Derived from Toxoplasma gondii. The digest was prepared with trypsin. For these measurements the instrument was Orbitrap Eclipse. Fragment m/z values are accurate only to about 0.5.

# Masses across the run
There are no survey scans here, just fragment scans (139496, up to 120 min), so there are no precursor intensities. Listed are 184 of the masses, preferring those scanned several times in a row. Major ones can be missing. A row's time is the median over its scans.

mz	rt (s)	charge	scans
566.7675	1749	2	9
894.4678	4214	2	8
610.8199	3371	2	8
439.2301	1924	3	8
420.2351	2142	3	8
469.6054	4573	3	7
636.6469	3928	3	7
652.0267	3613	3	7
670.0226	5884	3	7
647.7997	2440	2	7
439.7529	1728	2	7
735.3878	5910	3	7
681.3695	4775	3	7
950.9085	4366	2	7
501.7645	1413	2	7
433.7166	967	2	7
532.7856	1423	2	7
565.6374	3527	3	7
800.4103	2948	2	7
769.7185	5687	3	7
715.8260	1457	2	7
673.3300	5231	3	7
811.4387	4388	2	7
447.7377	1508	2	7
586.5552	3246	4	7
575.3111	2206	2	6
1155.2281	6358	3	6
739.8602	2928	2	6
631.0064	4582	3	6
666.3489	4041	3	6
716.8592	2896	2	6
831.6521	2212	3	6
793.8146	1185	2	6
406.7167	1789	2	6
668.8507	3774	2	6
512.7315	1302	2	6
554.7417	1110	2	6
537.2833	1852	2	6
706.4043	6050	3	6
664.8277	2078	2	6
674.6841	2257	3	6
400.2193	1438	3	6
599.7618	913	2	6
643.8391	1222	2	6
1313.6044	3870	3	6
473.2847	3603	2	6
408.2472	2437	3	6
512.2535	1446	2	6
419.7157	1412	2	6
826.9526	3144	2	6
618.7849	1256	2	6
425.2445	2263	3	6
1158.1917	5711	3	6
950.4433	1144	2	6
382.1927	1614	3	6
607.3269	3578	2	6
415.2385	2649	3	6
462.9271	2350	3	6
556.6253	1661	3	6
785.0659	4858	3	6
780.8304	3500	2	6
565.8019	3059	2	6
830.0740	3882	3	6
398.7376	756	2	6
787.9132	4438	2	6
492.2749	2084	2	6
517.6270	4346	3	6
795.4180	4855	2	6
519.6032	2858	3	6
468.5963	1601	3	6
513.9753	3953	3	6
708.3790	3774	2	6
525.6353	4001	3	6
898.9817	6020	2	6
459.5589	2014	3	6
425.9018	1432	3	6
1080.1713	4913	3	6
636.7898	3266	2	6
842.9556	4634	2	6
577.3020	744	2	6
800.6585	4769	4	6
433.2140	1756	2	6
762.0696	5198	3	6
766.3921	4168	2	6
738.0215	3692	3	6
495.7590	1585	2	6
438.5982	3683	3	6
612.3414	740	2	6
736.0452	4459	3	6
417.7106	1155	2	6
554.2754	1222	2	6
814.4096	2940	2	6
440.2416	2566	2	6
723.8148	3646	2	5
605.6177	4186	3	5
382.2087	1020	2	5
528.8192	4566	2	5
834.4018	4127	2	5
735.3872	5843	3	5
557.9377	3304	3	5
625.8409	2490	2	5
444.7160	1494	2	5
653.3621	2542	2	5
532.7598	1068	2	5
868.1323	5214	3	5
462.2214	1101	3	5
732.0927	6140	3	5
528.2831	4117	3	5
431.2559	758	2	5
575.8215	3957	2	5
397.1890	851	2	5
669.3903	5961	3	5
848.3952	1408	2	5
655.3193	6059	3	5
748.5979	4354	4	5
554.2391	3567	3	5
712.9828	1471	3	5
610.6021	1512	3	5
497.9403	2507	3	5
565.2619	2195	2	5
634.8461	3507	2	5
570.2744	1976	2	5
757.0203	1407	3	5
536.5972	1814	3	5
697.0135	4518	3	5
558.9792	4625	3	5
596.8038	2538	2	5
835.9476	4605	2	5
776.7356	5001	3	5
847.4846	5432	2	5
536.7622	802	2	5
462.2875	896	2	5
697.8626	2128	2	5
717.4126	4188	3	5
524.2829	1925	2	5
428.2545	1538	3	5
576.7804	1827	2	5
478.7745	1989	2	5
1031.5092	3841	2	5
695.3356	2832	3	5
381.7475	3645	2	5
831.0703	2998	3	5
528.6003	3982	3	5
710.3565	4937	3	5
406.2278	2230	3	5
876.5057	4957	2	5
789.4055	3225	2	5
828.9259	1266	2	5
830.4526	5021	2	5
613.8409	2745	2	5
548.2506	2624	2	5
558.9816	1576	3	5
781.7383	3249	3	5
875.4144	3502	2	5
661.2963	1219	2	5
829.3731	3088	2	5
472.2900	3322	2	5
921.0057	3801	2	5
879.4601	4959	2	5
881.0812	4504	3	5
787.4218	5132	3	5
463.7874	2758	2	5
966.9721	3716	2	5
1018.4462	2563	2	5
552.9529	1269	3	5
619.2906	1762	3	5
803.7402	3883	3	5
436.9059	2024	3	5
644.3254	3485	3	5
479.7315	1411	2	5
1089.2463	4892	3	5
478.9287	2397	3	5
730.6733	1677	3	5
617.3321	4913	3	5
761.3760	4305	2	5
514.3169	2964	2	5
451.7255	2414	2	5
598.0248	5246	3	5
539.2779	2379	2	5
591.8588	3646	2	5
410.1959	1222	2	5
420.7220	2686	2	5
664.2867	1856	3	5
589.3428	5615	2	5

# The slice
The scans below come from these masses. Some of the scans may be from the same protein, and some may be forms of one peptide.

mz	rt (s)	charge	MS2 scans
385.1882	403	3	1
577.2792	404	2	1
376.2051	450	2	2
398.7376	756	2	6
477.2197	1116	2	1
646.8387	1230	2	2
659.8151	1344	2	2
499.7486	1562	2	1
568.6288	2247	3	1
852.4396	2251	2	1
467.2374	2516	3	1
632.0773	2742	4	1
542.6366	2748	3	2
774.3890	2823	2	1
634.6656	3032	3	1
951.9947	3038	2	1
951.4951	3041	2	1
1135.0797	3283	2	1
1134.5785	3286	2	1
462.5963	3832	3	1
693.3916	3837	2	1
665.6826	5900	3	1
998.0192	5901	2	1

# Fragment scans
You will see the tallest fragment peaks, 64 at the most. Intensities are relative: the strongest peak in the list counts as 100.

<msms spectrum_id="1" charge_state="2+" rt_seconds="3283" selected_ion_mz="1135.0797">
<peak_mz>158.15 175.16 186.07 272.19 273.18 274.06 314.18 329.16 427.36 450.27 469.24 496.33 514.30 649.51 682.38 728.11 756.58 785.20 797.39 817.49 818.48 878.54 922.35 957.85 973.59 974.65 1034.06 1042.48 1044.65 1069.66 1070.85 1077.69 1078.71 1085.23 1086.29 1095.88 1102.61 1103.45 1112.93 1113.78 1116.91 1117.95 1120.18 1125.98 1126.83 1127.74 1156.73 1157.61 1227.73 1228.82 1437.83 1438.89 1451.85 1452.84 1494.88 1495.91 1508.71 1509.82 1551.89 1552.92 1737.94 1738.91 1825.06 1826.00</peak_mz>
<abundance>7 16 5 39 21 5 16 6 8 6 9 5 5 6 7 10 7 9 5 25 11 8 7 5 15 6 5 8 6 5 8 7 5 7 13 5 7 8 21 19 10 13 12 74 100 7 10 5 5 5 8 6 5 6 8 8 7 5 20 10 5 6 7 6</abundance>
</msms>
Candidates, best first: {"NAQLSWGGPLAAERPAAQTSSR isolated at M+1": "99%"}
Protein: Uncharacterized protein (TGRH88_074240, A0A7J6K3S5)
Identified fragments:
mz,ion
175.16,y1+
450.27,y4+
649.51,y6+
817.49,y8+
973.59,y9+
1102.61,y10+
728.11,y14++
756.58,y15++
785.20,y16++
1042.48,y20++
186.07,b2+
314.18,b3+
427.36,b4+
514.30,b5+
1451.85,b14+
1156.73,y11-NH3+
1227.73,y12-NH3+
1437.83,y14-NH3+
1494.88,y15-NH3+
1551.89,y16-NH3+
1737.94,y17-NH3+
1825.06,y18-NH3+
496.33,b5-H2O+
682.38,b6-H2O+
797.39,b8-NH3+
1125.98,parent-H2O++
818.48,y8+ iso1
974.65,y9+ iso1
1157.61,y11-NH3+ iso1
1228.82,y12-NH3+ iso1
1438.89,y14-NH3+ iso1
1495.91,y15-NH3+ iso1
1552.92,y16-NH3+ iso1
1738.91,y17-NH3+ iso1
1826.00,y18-NH3+ iso1

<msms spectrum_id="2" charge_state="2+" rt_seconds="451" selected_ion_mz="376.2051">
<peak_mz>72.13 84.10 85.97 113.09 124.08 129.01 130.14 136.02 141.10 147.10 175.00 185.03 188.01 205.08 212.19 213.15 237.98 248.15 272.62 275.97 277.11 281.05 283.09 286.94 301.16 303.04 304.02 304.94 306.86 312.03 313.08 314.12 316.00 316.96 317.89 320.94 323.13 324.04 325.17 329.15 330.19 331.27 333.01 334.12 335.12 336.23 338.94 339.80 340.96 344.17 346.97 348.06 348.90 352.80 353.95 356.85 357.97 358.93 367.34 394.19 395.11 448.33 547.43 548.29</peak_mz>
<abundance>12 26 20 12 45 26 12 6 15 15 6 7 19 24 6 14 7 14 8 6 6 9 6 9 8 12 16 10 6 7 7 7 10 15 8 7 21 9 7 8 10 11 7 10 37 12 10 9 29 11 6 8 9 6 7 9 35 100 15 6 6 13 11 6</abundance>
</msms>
Candidates, best first: {"GM[Oxidation]VISTK": "99%"}
Protein: Small ribosomal subunit protein uS17 (RPS11, A0A125YQR6)
Identified fragments:
mz,ion
147.10,y1+
248.15,y2+
335.12,y3+
448.33,y4+
547.43,y5+
205.08,b2+
304.02,b3+
129.01,y1-H2O+
367.34,parent-H2O++
72.13,imm V
85.97,imm L/I

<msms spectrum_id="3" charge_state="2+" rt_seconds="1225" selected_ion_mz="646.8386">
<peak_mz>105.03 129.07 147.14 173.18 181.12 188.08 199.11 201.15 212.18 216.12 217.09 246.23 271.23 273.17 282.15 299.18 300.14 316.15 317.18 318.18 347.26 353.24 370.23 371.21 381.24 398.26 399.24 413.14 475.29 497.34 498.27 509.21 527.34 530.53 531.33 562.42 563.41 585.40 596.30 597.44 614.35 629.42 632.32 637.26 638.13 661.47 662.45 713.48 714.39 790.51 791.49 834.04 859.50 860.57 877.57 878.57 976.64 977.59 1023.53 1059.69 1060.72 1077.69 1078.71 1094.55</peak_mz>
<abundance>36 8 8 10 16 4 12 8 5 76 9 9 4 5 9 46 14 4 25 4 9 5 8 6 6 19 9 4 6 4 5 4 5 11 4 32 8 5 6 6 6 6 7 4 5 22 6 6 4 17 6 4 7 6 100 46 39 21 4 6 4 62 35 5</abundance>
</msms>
Candidates, best first: {"SQTVSEVSQTVK": "99%"}
Protein: Uncharacterized protein (TGRH88_074240, A0A7J6K3S5)
Identified fragments:
mz,ion
147.14,y1+
246.23,y2+
347.26,y3+
562.42,y5+
661.47,y6+
790.51,y7+
877.57,y8+
976.64,y9+
1077.69,y10+
216.12,b2+
317.18,b3+
632.32,b6+
129.07,y1-H2O+
859.50,y8-H2O+
1059.69,y10-H2O+
530.53,y10-H2O++
199.11,b2-NH3+
299.18,b3-H2O+
398.26,b4-H2O+
614.35,b6-H2O+
713.48,b7-H2O+
188.08,a2+
563.41,y5+ iso1
662.45,y6+ iso1
791.49,y7+ iso1
878.57,y8+ iso1
977.59,y9+ iso1
1060.72,y10-H2O+ iso1
1078.71,y10+ iso1

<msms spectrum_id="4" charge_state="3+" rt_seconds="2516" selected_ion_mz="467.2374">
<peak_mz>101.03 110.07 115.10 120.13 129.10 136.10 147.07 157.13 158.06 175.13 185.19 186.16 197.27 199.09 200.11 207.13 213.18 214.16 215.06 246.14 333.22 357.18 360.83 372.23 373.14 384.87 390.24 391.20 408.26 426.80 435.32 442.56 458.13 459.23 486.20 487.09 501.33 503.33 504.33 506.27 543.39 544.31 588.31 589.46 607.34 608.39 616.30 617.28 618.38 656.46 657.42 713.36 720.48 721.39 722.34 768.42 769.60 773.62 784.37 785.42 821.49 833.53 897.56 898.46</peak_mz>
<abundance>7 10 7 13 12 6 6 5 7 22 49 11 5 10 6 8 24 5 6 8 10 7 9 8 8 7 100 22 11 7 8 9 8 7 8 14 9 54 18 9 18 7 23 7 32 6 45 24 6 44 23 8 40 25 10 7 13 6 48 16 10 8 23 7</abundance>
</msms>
Candidates, best first: {"SFDHEPALLGSAR": "99%"}
Protein: Uncharacterized protein (TGRH88_074240, A0A7J6K3S5)
Identified fragments:
mz,ion
175.13,y1+
246.14,y2+
333.22,y3+
390.24,y4+
503.33,y5+
487.09,b4+
616.30,b5+
713.36,b6+
357.18,b6++
784.37,b7+
897.56,b8+
157.13,y1-H2O+
372.23,y4-H2O+
207.13,a2+
588.31,a5+
110.07,imm H
120.13,imm F
391.20,y4+ iso1
504.33,y5+ iso1
617.28,b5+ iso1
785.42,b7+ iso1
898.46,b8+ iso1

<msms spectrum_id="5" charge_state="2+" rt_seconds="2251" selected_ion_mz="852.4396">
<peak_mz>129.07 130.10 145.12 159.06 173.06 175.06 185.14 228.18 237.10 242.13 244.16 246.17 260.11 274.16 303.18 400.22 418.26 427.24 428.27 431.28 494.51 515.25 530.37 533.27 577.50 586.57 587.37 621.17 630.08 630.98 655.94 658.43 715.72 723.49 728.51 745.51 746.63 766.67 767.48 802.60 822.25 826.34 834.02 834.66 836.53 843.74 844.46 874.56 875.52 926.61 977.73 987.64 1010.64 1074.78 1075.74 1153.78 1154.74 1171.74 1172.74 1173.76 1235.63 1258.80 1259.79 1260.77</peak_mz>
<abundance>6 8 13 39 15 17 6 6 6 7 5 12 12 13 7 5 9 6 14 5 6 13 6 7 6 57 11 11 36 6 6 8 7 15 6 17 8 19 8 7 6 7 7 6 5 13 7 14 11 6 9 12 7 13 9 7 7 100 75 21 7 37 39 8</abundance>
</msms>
Candidates, best first: {"TASWSPSLESQVQKR": "99%"}
Protein: Uncharacterized protein (TGRH88_074240, A0A7J6K3S5)
Identified fragments:
mz,ion
175.06,y1+
303.18,y2+
431.28,y3+
530.37,y4+
658.43,y5+
745.51,y6+
874.56,y7+
987.64,y8+
494.51,y8++
1074.78,y9+
1171.74,y10+
586.57,y10++
1258.80,y11+
630.08,y11++
766.67,y13++
173.06,b2+
260.11,b3+
533.27,b5+
728.51,y6-NH3+
1153.78,y10-H2O+
1154.74,y10-NH3+
621.17,y11-H2O++
242.13,b3-H2O+
428.27,b4-H2O+
515.25,b5-H2O+
145.12,a2+
418.26,a4+
843.74,parent-H2O++
159.06,imm W
746.63,y6+ iso1
1075.74,y9+ iso1
1172.74,y10+ iso1

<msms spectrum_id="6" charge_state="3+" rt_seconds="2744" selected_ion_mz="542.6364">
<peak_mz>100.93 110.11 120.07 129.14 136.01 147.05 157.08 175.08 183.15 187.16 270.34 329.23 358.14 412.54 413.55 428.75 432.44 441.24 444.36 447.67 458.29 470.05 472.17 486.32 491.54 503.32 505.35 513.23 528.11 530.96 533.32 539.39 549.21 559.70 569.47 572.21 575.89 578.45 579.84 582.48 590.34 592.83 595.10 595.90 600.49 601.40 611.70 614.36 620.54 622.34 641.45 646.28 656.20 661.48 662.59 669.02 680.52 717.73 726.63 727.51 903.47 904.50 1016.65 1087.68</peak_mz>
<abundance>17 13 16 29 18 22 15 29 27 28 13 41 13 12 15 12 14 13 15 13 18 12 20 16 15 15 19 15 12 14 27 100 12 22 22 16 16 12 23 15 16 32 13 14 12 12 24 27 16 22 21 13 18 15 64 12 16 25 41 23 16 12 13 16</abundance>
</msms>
Candidates, best first: {"SSQTTRLELAPIPGR": "95%"}
Protein: Uncharacterized protein (TGRH88_074240, A0A7J6K3S5)
Identified fragments:
mz,ion
329.23,y3+
539.39,y5+
270.34,y5++
662.59,y12++
505.35,b5+
661.48,b6+
903.47,b8+
1016.65,b9+
1087.68,b10+
592.83,b11++
147.05,a2+
157.08,b2-H2O+ or y1-H2O+
175.08,b2+ or y1+
726.63,y13++ or b14++

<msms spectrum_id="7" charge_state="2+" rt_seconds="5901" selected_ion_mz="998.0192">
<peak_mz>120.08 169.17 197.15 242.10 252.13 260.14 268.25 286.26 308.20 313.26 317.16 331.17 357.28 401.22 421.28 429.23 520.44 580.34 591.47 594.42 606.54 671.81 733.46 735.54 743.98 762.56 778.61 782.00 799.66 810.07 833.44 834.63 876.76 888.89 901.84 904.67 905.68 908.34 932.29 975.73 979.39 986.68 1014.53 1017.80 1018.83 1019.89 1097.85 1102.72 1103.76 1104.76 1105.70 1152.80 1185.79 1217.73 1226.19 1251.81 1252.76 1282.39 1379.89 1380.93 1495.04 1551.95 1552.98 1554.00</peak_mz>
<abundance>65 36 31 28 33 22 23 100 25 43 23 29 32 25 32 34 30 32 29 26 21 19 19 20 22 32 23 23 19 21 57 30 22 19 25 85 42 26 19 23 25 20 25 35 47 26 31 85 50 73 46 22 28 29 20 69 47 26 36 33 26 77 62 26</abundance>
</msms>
Candidates, best first: {"SATALGDGAFSLAAQFAVAAR": "99%"}
Protein: Uncharacterized protein (TGRH88_074240, A0A7J6K3S5)
Identified fragments:
mz,ion
762.56,y7+
904.67,y9+
1017.80,y10+
1104.76,y11+
1251.81,y12+
1379.89,y14+
1495.04,y15+
1551.95,y16+
260.14,b3+
331.17,b4+
242.10,b3-H2O+
313.26,b4-H2O+
120.08,imm F
905.68,y9+ iso1
1105.70,y11+ iso1
1252.76,y12+ iso1
1380.93,y14+ iso1
1552.98,y16+ iso1

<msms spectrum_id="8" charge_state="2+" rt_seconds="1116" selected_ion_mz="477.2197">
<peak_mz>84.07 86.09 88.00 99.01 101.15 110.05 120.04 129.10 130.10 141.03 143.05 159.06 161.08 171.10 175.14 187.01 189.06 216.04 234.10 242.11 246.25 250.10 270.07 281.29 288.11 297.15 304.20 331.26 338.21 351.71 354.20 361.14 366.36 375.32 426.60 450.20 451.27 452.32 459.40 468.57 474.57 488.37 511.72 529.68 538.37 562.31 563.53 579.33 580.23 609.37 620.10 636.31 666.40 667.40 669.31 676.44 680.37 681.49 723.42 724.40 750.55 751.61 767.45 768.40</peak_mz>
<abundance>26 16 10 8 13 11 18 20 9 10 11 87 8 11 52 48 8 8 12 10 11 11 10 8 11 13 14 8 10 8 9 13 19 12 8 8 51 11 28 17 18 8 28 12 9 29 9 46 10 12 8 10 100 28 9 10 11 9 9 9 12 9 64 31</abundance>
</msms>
Candidates, best first: {"DATSQFER": "99%"}
Protein: Uncharacterized protein (TGRH88_074240, A0A7J6K3S5)
Identified fragments:
mz,ion
175.14,y1+
304.20,y2+
451.27,y3+
579.33,y4+
666.40,y5+
767.45,y6+
187.01,b2+
288.11,b3+
562.31,y4-NH3+
270.07,b3-H2O+
88.00,a1+
159.06,a2+
120.04,imm F
452.32,y3+ iso1
580.23,y4+ iso1
667.40,y5+ iso1
768.40,y6+ iso1

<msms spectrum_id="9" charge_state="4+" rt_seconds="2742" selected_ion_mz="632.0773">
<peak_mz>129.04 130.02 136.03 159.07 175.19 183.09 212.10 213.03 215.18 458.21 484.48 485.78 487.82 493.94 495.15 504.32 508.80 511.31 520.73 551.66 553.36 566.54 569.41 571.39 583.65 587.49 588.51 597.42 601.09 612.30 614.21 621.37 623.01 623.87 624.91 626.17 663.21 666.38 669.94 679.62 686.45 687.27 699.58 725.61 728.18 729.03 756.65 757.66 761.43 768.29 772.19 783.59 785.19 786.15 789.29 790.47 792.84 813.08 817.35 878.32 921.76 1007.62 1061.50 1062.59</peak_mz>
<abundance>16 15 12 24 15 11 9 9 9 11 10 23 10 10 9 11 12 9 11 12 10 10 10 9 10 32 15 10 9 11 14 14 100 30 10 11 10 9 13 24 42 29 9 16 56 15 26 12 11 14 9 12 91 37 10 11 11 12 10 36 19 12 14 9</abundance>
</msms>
Candidates, best first: {"EKNAQLSWGGPLAAERPAAQTSSR": "99%"}
Protein: Uncharacterized protein (TGRH88_074240, A0A7J6K3S5)
Identified fragments:
mz,ion
175.19,y1+
817.35,y8+
587.49,y11++
623.01,y12++
679.62,y13++
728.18,y14++
756.65,y15++
785.19,y16++
878.32,y17++
921.76,y18++
571.39,b5+
553.36,b5-H2O+
666.38,b6-H2O+
159.07,imm W

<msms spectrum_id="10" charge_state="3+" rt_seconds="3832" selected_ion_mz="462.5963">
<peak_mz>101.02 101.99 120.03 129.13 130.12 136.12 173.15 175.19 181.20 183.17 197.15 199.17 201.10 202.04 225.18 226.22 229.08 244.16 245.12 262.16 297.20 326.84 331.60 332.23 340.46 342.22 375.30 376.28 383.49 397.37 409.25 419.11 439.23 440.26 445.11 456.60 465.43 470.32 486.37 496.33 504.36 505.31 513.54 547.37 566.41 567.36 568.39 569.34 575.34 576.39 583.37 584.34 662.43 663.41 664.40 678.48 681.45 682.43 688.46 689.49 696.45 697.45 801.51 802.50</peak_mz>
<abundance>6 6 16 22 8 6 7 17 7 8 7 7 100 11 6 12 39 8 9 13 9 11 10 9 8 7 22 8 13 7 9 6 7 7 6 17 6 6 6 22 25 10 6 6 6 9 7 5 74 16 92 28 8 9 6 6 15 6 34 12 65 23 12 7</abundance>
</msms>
Candidates, best first: {"QNVDKLLAELSR": "99%"}
Protein: Uncharacterized protein (TGRH88_074240, A0A7J6K3S5)
Identified fragments:
mz,ion
175.19,y1+
262.16,y2+
375.30,y3+
504.36,y4+
575.34,y5+
688.46,y6+
801.51,y7+
465.43,y8++
342.22,b3+
229.08,b4++
244.16,y2-H2O+
245.12,y2-NH3+
486.37,y4-H2O+
225.18,b2-H2O+
226.22,b2-NH3+
439.23,b4-H2O+
567.36,b5-H2O+
681.45,b6-NH3+
505.31,y4+ iso1
576.39,y5+ iso1
682.43,b6-NH3+ iso1
689.49,y6+ iso1
802.50,y7+ iso1

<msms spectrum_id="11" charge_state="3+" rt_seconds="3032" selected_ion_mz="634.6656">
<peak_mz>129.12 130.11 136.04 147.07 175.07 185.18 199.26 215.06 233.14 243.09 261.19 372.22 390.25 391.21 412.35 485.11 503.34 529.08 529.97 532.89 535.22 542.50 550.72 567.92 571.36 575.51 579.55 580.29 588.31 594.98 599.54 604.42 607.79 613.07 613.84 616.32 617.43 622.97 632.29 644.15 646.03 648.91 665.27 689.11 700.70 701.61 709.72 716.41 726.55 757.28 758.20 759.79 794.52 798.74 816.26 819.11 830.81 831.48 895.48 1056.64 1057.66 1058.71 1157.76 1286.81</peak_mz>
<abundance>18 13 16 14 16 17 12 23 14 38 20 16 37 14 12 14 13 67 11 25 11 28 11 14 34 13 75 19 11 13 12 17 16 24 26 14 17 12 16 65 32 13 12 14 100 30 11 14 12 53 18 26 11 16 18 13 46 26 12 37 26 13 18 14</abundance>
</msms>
Candidates, best first: {"LEM[Oxidation]LLETPQVRPC[Carbamidomethyl]ATK": "99%"}
Protein: Uncharacterized protein (TGRH88_074240, A0A7J6K3S5)
Identified fragments:
mz,ion
147.07,y1+
831.48,y7+
1056.64,y9+
529.08,y9++
1157.76,y10+
579.55,y10++
1286.81,y11+
644.15,y11++
700.70,y12++
757.28,y13++
830.81,y14++
243.09,b2+
390.25,b3+
503.34,b4+
616.32,b5+
372.22,b3-H2O+
819.11,b14-H2O++
1057.66,y9+ iso1

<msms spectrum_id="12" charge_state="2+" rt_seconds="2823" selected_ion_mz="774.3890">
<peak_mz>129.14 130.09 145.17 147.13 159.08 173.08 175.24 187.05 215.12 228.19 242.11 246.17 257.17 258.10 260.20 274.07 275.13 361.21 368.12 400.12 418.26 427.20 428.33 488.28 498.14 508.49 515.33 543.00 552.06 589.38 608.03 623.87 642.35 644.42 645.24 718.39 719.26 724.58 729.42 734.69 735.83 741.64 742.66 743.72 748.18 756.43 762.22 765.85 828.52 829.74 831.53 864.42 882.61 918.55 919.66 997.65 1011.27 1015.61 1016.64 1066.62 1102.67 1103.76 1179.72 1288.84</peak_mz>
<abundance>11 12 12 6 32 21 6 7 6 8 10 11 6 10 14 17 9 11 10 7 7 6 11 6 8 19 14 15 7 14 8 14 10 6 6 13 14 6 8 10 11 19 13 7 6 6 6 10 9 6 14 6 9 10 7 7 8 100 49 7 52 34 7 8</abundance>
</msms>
Against scan 5, the neutral mass is about 156.10 Da lighter. Recurring here: scan 5's b2+ and b3+. Shifted by that mass: scan 5's y2+ to 147.13 (y1+ here), y6+ to 589.38 (y5+ here), y7+ to 718.39 (y6+ here), y8+ to 831.53 (y7+ here), y9+ to 918.55 (y8+ here).
Candidates, best first: {"TASWSPSLESQVQK": "99%"}
Protein: Uncharacterized protein (TGRH88_074240, A0A7J6K3S5)
Identified fragments:
mz,ion
147.13,y1+
589.38,y5+
718.39,y6+
831.53,y7+
918.55,y8+
1015.61,y9+
508.49,y9++
1102.67,y10+
552.06,y10++
1288.84,y11+
173.08,b2+
260.20,b3+
129.14,y1-H2O+
130.09,y1-NH3+
257.17,y2-H2O+
997.65,y9-H2O+
543.00,y10-H2O++
242.11,b3-H2O+
428.33,b4-H2O+
515.33,b5-H2O+
145.17,a2+
418.26,a4+
159.08,imm W
919.66,y8+ iso1
1016.64,y9+ iso1
1103.76,y10+ iso1

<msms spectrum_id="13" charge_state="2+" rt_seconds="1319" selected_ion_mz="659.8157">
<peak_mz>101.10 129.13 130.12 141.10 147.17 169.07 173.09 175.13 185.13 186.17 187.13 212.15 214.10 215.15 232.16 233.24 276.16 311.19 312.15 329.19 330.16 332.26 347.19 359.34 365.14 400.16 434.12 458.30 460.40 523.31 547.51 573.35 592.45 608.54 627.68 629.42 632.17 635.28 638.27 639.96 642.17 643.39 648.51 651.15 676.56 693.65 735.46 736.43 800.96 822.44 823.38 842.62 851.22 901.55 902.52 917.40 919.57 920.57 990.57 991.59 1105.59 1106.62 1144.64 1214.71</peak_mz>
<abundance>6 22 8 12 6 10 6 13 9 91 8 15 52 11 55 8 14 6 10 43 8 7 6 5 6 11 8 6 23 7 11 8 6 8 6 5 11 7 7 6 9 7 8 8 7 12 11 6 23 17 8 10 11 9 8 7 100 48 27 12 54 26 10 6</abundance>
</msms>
Candidates, best first: {"NVDAPSSTISN[Deamidated]GR": "99%"}
Protein: Uncharacterized protein (TGRH88_074240, A0A7J6K3S5)
Identified fragments:
mz,ion
175.13,y1+
232.16,y2+
347.19,y3+
434.12,y4+
547.51,y5+
648.51,y6+
735.46,y7+
822.44,y8+
919.57,y9+
460.40,y9++
990.57,y10+
1105.59,y11+
214.10,b2+
329.19,b3+
400.16,b4+
1144.64,b12+
359.34,y7-H2O++
901.55,y9-H2O+
311.19,b3-H2O+
312.15,b3-NH3+
186.17,a2+
736.43,y7+ iso1
823.38,y8+ iso1
920.57,y9+ iso1
991.59,y10+ iso1
1106.62,y11+ iso1

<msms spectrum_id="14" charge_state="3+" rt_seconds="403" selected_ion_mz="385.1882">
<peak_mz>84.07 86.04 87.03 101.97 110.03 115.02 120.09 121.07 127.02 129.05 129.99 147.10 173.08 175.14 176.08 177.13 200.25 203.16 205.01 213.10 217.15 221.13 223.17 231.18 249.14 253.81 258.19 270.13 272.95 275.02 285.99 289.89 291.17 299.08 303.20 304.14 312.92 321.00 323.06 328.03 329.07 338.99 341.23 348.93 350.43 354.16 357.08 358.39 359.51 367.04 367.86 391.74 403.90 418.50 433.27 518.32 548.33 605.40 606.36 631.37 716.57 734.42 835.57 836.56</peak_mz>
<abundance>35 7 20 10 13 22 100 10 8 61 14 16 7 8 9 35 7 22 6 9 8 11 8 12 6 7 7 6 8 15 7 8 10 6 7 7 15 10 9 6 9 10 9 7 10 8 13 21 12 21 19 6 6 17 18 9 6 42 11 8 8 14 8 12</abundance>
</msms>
Candidates, best first: {"GGGFTEGDSAKK": "99%"}
Protein: Uncharacterized protein (TGRH88_074240, A0A7J6K3S5)
Identified fragments:
mz,ion
147.10,y1+
433.27,y4+
217.15,y4++
548.33,y5+
605.40,y6+
303.20,y6++
734.42,y7+
835.57,y8+
418.50,y8++
115.02,b2+
129.05,y1-H2O+
258.19,y2-NH3+
87.03,a2+
291.17,a4+
120.09,imm F

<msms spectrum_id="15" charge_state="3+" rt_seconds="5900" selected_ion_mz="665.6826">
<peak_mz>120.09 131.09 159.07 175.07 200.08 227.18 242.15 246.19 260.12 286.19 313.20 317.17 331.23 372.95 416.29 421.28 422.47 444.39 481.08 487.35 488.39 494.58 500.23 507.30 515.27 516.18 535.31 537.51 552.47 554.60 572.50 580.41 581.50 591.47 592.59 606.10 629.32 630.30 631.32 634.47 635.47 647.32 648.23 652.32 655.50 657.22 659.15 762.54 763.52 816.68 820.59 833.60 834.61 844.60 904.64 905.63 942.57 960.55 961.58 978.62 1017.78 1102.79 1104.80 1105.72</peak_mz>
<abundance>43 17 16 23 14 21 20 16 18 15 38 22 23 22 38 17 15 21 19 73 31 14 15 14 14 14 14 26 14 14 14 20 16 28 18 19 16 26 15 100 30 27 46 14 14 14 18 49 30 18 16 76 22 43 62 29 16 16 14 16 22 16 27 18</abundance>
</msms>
Same neutral mass as scan 7, at another charge and at about the same time. The peaks in common include that scan's b4+, y7+, y9+, y10+ and y11+.
Candidates, best first: {"SATALGDGAFSLAAQFAVAAR": "99%"}
Protein: Uncharacterized protein (TGRH88_074240, A0A7J6K3S5)
Identified fragments:
mz,ion
175.07,y1+
246.19,y2+
317.17,y3+
416.29,y4+
487.35,y5+
634.47,y6+
762.54,y7+
833.60,y8+
904.64,y9+
1017.78,y10+
1104.80,y11+
159.07,b2+
331.23,b4+
444.39,b5+
978.62,b11+
313.20,b4-H2O+
960.55,b11-H2O+
537.51,b12-H2O++
120.09,imm F
488.39,y5+ iso1
635.47,y6+ iso1
763.52,y7+ iso1
834.61,y8+ iso1
905.63,y9+ iso1
1105.72,y11+ iso1

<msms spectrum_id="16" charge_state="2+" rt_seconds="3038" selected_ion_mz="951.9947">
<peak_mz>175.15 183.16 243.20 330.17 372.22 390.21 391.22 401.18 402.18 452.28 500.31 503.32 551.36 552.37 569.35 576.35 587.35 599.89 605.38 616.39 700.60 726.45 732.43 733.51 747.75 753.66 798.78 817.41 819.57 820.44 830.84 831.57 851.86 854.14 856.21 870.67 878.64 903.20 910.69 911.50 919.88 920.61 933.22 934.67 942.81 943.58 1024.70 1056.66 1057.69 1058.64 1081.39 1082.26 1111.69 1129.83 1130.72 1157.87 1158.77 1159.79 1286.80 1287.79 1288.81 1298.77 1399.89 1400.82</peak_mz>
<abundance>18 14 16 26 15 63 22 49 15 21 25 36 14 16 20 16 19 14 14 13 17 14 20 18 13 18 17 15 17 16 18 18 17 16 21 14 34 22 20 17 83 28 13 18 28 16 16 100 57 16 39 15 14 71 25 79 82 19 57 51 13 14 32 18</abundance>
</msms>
Candidates, best first: {"LEM[Oxidation]LLETPQVRPC[Carbamidomethyl]ATK isolated at M+1": "98%"}
Protein: Uncharacterized protein (TGRH88_074240, A0A7J6K3S5)
Identified fragments:
mz,ion
576.35,y5+
732.43,y6+
831.57,y7+
1056.66,y9+
1157.87,y10+
1286.80,y11+
1399.89,y12+
700.60,y12++
243.20,b2+
390.21,b3+
503.32,b4+
616.39,b5+
878.64,b15++
372.22,b3-H2O+
1298.77,a11+
942.81,parent-H2O++
391.22,b3+ iso1
1057.69,y9+ iso1
1287.79,y11+ iso1
1400.82,y12+ iso1

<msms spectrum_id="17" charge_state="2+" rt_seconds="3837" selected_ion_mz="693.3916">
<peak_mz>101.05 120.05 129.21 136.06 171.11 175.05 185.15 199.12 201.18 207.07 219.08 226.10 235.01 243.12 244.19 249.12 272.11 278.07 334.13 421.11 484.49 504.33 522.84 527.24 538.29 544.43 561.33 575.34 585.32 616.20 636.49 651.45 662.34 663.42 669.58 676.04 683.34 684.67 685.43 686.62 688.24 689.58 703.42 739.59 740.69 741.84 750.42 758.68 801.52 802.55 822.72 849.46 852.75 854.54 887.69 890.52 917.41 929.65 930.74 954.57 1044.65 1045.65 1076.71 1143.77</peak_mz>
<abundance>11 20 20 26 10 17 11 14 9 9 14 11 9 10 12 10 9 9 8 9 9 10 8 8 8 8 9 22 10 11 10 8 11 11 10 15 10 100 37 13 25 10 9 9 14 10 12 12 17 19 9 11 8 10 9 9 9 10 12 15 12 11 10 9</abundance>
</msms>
Same neutral mass as scan 10, in a different charge state and at about the same time. Recurring here: that scan's y1+, y4+, y5+ and y7+.
Candidates, best first: {"QNVDKLLAELSR": "99%"}
Protein: Uncharacterized protein (TGRH88_074240, A0A7J6K3S5)
Identified fragments:
mz,ion
175.05,y1+
504.33,y4+
575.34,y5+
801.52,y7+
929.65,y8+
1044.65,y9+
522.84,y9++
1143.77,y10+
243.12,b2+
585.32,b5+
244.19,y2-H2O+
226.10,b2-NH3+
101.05,a1+
854.54,a8+
684.67,parent-H2O++

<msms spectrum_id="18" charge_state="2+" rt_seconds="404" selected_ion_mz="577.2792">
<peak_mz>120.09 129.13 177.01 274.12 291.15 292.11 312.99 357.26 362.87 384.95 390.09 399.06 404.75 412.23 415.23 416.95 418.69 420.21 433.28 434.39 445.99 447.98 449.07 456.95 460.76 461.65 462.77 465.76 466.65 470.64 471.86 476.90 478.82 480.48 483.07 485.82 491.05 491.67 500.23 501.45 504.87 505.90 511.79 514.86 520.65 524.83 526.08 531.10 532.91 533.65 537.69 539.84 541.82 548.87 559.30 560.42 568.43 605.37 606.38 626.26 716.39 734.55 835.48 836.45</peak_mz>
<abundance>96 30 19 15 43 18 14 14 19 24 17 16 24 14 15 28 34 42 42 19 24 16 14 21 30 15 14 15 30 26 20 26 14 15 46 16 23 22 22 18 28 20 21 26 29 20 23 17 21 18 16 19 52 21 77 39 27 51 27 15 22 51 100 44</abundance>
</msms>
The same neutral mass as scan 14, at another charge and at about the same time. Shared peaks include scan 14's y4+, y6+, y7+, y8+ and y8++.
Candidates, best first: {"GGGFTEGDSAKK": "99%"}
Protein: Uncharacterized protein (TGRH88_074240, A0A7J6K3S5)
Identified fragments:
mz,ion
433.28,y4+
605.37,y6+
734.55,y7+
835.48,y8+
418.69,y8++
548.87,y11++
420.21,b5+
129.13,y1-H2O+
716.39,y7-H2O+
291.15,a4+
568.43,parent-H2O++
120.09,imm F
836.45,y8+ iso1

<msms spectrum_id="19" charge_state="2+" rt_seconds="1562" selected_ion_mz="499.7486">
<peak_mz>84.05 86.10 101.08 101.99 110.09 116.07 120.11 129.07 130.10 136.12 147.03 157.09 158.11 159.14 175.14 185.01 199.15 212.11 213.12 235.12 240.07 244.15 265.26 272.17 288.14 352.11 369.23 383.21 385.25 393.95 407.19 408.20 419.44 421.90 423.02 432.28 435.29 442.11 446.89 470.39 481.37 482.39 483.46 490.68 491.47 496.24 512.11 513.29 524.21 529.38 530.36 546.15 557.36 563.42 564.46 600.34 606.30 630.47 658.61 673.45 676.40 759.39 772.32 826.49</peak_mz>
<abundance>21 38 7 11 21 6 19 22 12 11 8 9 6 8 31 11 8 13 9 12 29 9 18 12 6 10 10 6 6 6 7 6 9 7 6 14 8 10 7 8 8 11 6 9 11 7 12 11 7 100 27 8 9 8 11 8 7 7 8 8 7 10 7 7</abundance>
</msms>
Candidates, best first: {"[Gln->pyro-Glu]-QQETPGSLR": "99%"}
Protein: Uncharacterized protein (TGRH88_074240, A0A7J6K3S5)
Identified fragments:
mz,ion
175.14,y1+
288.14,y2+
432.28,y4+
529.38,y5+
265.26,y5++
630.47,y6+
759.39,y7+
240.07,b2+
369.23,b3+
470.39,b4+
157.09,y1-H2O+
352.11,b3-NH3+
606.30,b6-H2O+
84.05,a1+
212.11,a2+
490.68,parent-H2O++
86.10,imm L/I
530.36,y5+ iso1

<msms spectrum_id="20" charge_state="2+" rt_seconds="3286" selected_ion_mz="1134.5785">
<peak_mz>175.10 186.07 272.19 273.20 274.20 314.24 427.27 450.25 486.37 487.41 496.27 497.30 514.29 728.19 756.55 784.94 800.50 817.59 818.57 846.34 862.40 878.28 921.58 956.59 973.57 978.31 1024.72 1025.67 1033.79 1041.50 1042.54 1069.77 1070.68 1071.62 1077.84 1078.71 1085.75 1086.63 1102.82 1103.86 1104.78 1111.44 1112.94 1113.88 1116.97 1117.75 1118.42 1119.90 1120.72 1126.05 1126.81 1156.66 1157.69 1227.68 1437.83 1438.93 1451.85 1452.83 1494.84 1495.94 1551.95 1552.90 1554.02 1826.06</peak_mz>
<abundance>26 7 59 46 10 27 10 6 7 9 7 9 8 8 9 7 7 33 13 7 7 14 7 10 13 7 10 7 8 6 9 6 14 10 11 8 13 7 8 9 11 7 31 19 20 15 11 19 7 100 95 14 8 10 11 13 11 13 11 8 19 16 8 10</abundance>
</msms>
Relative to scan 9, the neutral mass is about 257.14 Da lighter. Shared peaks include that scan's y1+, y8+, y14++, y15++, y16++, y17++ and y18++. Moved by the same mass: that scan's b5+ to 314.24 (b3+ here).
Candidates, best first: {"NAQLSWGGPLAAERPAAQTSSR": "99%"}
Protein: Uncharacterized protein (TGRH88_074240, A0A7J6K3S5)
Identified fragments:
mz,ion
175.10,y1+
450.25,y4+
817.59,y8+
973.57,y9+
1102.82,y10+
728.19,y14++
756.55,y15++
784.94,y16++
878.28,y17++
921.58,y18++
978.31,y19++
1077.84,y21++
186.07,b2+
314.24,b3+
427.27,b4+
514.29,b5+
1024.72,b10+
1451.85,b14+
800.50,y8-NH3+
956.59,y9-NH3+
1156.66,y11-NH3+
1227.68,y12-NH3+
1437.83,y14-NH3+
1494.84,y15-NH3+
1551.95,y16-NH3+
496.27,b5-H2O+
497.30,b5-NH3+
486.37,a5+
1126.05,parent-H2O++
818.57,y8+ iso1
1025.67,b10+ iso1
1157.69,y11-NH3+ iso1
1495.94,y15-NH3+ iso1
1552.90,y16-NH3+ iso1

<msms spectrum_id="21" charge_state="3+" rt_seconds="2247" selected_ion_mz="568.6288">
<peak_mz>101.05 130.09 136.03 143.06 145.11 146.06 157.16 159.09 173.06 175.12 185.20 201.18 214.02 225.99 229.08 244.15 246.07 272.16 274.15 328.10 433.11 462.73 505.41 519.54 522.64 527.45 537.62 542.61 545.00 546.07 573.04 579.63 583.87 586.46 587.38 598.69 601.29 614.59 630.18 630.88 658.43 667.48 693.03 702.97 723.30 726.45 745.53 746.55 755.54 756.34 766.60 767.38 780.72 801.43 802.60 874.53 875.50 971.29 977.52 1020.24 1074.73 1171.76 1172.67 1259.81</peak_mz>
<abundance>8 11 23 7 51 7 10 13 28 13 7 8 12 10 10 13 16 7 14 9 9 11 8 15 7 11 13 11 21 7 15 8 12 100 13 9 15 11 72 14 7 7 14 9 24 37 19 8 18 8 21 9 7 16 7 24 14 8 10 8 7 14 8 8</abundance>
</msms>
Same neutral mass as scan 5, at another charge and at about the same time. Shared peaks include that scan's y1+, y5+, y6+, y7+, y9+, y10+, y10++ and y13++.
Candidates, best first: {"TASWSPSLESQVQKR": "99%"}
Protein: Uncharacterized protein (TGRH88_074240, A0A7J6K3S5)
Identified fragments:
mz,ion
175.12,y1+
658.43,y5+
745.53,y6+
874.53,y7+
1074.73,y9+
1171.76,y10+
586.46,y10++
723.30,y12++
766.60,y13++
173.06,b2+
157.16,y1-H2O+
145.11,a2+
630.18,y11++ or b6+
159.09,imm W
746.55,y6+ iso1
875.50,y7+ iso1
1172.67,y10+ iso1

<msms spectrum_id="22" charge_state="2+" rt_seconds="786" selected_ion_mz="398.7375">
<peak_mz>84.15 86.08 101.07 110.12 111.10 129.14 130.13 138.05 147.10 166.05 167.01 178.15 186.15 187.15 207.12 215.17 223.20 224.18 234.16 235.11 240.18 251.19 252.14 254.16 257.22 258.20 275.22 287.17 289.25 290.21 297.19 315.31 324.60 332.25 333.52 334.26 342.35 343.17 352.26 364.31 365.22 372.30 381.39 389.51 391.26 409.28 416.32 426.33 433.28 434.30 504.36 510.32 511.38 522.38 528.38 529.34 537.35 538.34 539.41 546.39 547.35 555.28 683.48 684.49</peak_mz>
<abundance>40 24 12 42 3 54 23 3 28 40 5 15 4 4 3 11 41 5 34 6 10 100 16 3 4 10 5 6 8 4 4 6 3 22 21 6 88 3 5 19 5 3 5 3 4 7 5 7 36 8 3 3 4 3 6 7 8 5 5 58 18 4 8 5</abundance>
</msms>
Candidates, best first: {"LHLTGQK": "95%"}
Protein: Small ribosomal subunit protein uS17 (RPS11, A0A125YQR6)
Identified fragments:
mz,ion
147.10,y1+
275.22,y2+
332.25,y3+
433.28,y4+
546.39,y5+
683.48,y6+
342.35,y6++
251.19,b2+
364.31,b3+
522.38,b5+
129.14,y1-H2O+
257.22,y2-H2O+
258.20,y2-NH3+
315.31,y3-NH3+
416.32,y4-NH3+
528.38,y5-H2O+
529.34,y5-NH3+
504.36,b5-H2O+
223.20,a2+
110.12,imm H
365.22,b3+ iso1
434.30,y4+ iso1
547.35,y5+ iso1

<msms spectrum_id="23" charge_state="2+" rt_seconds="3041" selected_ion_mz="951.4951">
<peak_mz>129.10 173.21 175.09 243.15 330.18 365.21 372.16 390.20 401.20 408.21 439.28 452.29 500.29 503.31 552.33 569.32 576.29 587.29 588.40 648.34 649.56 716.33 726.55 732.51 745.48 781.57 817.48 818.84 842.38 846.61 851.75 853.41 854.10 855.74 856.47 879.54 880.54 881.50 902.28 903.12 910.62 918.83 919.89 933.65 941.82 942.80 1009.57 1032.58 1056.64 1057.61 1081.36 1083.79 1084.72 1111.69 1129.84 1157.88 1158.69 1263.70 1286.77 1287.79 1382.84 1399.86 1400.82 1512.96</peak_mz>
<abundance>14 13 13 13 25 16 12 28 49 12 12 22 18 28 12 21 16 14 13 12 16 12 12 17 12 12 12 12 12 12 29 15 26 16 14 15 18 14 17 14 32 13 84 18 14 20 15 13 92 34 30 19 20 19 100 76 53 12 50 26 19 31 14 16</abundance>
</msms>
Same neutral mass as scan 11, in a different charge state and at about the same time. The peaks in common include scan 11's b2+, b3+, b4+, y9+, y10+ and y11+.
Candidates, best first: {"LEM[Oxidation]LLETPQVRPC[Carbamidomethyl]ATK": "99%"}
Protein: Uncharacterized protein (TGRH88_074240, A0A7J6K3S5)
Identified fragments:
mz,ion
576.29,y5+
732.51,y6+
1056.64,y9+
1157.88,y10+
1286.77,y11+
1399.86,y12+
1512.96,y13+
243.15,b2+
390.20,b3+
503.31,b4+
745.48,b6+
846.61,b7+
129.10,y1-H2O+
1382.84,y12-NH3+
372.16,b3-H2O+
942.80,parent-H2O++
1057.61,y9+ iso1
1158.69,y10+ iso1
1287.79,y11+ iso1
1400.82,y12+ iso1

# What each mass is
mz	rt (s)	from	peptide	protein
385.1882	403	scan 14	GGGFTEGDSAKK	Uncharacterized protein (A0A7J6K3S5)
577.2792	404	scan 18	GGGFTEGDSAKK	Uncharacterized protein (A0A7J6K3S5)
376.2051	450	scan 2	GM[Oxidation]VISTK	RPS11
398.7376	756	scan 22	LHLTGQK	RPS11
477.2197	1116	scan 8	DATSQFER	Uncharacterized protein (A0A7J6K3S5)
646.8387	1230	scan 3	SQTVSEVSQTVK	Uncharacterized protein (A0A7J6K3S5)
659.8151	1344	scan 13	NVDAPSSTISN[Deamidated]GR	Uncharacterized protein (A0A7J6K3S5)
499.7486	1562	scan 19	[Gln->pyro-Glu]-QQETPGSLR	Uncharacterized protein (A0A7J6K3S5)
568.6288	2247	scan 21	TASWSPSLESQVQKR	Uncharacterized protein (A0A7J6K3S5)
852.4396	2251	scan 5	TASWSPSLESQVQKR	Uncharacterized protein (A0A7J6K3S5)
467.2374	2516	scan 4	SFDHEPALLGSAR	Uncharacterized protein (A0A7J6K3S5)
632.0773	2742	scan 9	EKNAQLSWGGPLAAERPAAQTSSR	Uncharacterized protein (A0A7J6K3S5)
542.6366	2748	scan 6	SSQTTRLELAPIPGR	Uncharacterized protein (A0A7J6K3S5)
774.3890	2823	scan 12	TASWSPSLESQVQK	Uncharacterized protein (A0A7J6K3S5)
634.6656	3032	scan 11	LEM[Oxidation]LLETPQVRPC[Carbamidomethyl]ATK	Uncharacterized protein (A0A7J6K3S5)
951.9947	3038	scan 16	LEM[Oxidation]LLETPQVRPC[Carbamidomethyl]ATK isolated at M+1	Uncharacterized protein (A0A7J6K3S5)
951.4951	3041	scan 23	LEM[Oxidation]LLETPQVRPC[Carbamidomethyl]ATK	Uncharacterized protein (A0A7J6K3S5)
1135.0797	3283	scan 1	NAQLSWGGPLAAERPAAQTSSR isolated at M+1	Uncharacterized protein (A0A7J6K3S5)
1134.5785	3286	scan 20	NAQLSWGGPLAAERPAAQTSSR	Uncharacterized protein (A0A7J6K3S5)
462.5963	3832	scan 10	QNVDKLLAELSR	Uncharacterized protein (A0A7J6K3S5)
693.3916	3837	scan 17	QNVDKLLAELSR	Uncharacterized protein (A0A7J6K3S5)
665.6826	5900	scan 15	SATALGDGAFSLAAQFAVAAR	Uncharacterized protein (A0A7J6K3S5)
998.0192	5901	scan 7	SATALGDGAFSLAAQFAVAAR	Uncharacterized protein (A0A7J6K3S5)

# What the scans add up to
- Scans 1, 3, 4, 5, 6, 7, 8, 9, 10, 11, 12, 13, 14, 15, 16, 17, 18, 19, 20, 21 and 23: 14 peptides of Uncharacterized protein (TGRH88_074240, A0A7J6K3S5). These scans cover residues 49-73, 93-104, 246-257, 330-338, 354-377, 386-400, 410-422, 425-445, 556-578 and 584-599 of its 1289 residues.
- Scans 2 and 22: 2 peptides of Small ribosomal subunit protein uS17 (RPS11, A0A125YQR6). These scans cover residues 24-30 and 75-81 of its 161 residues.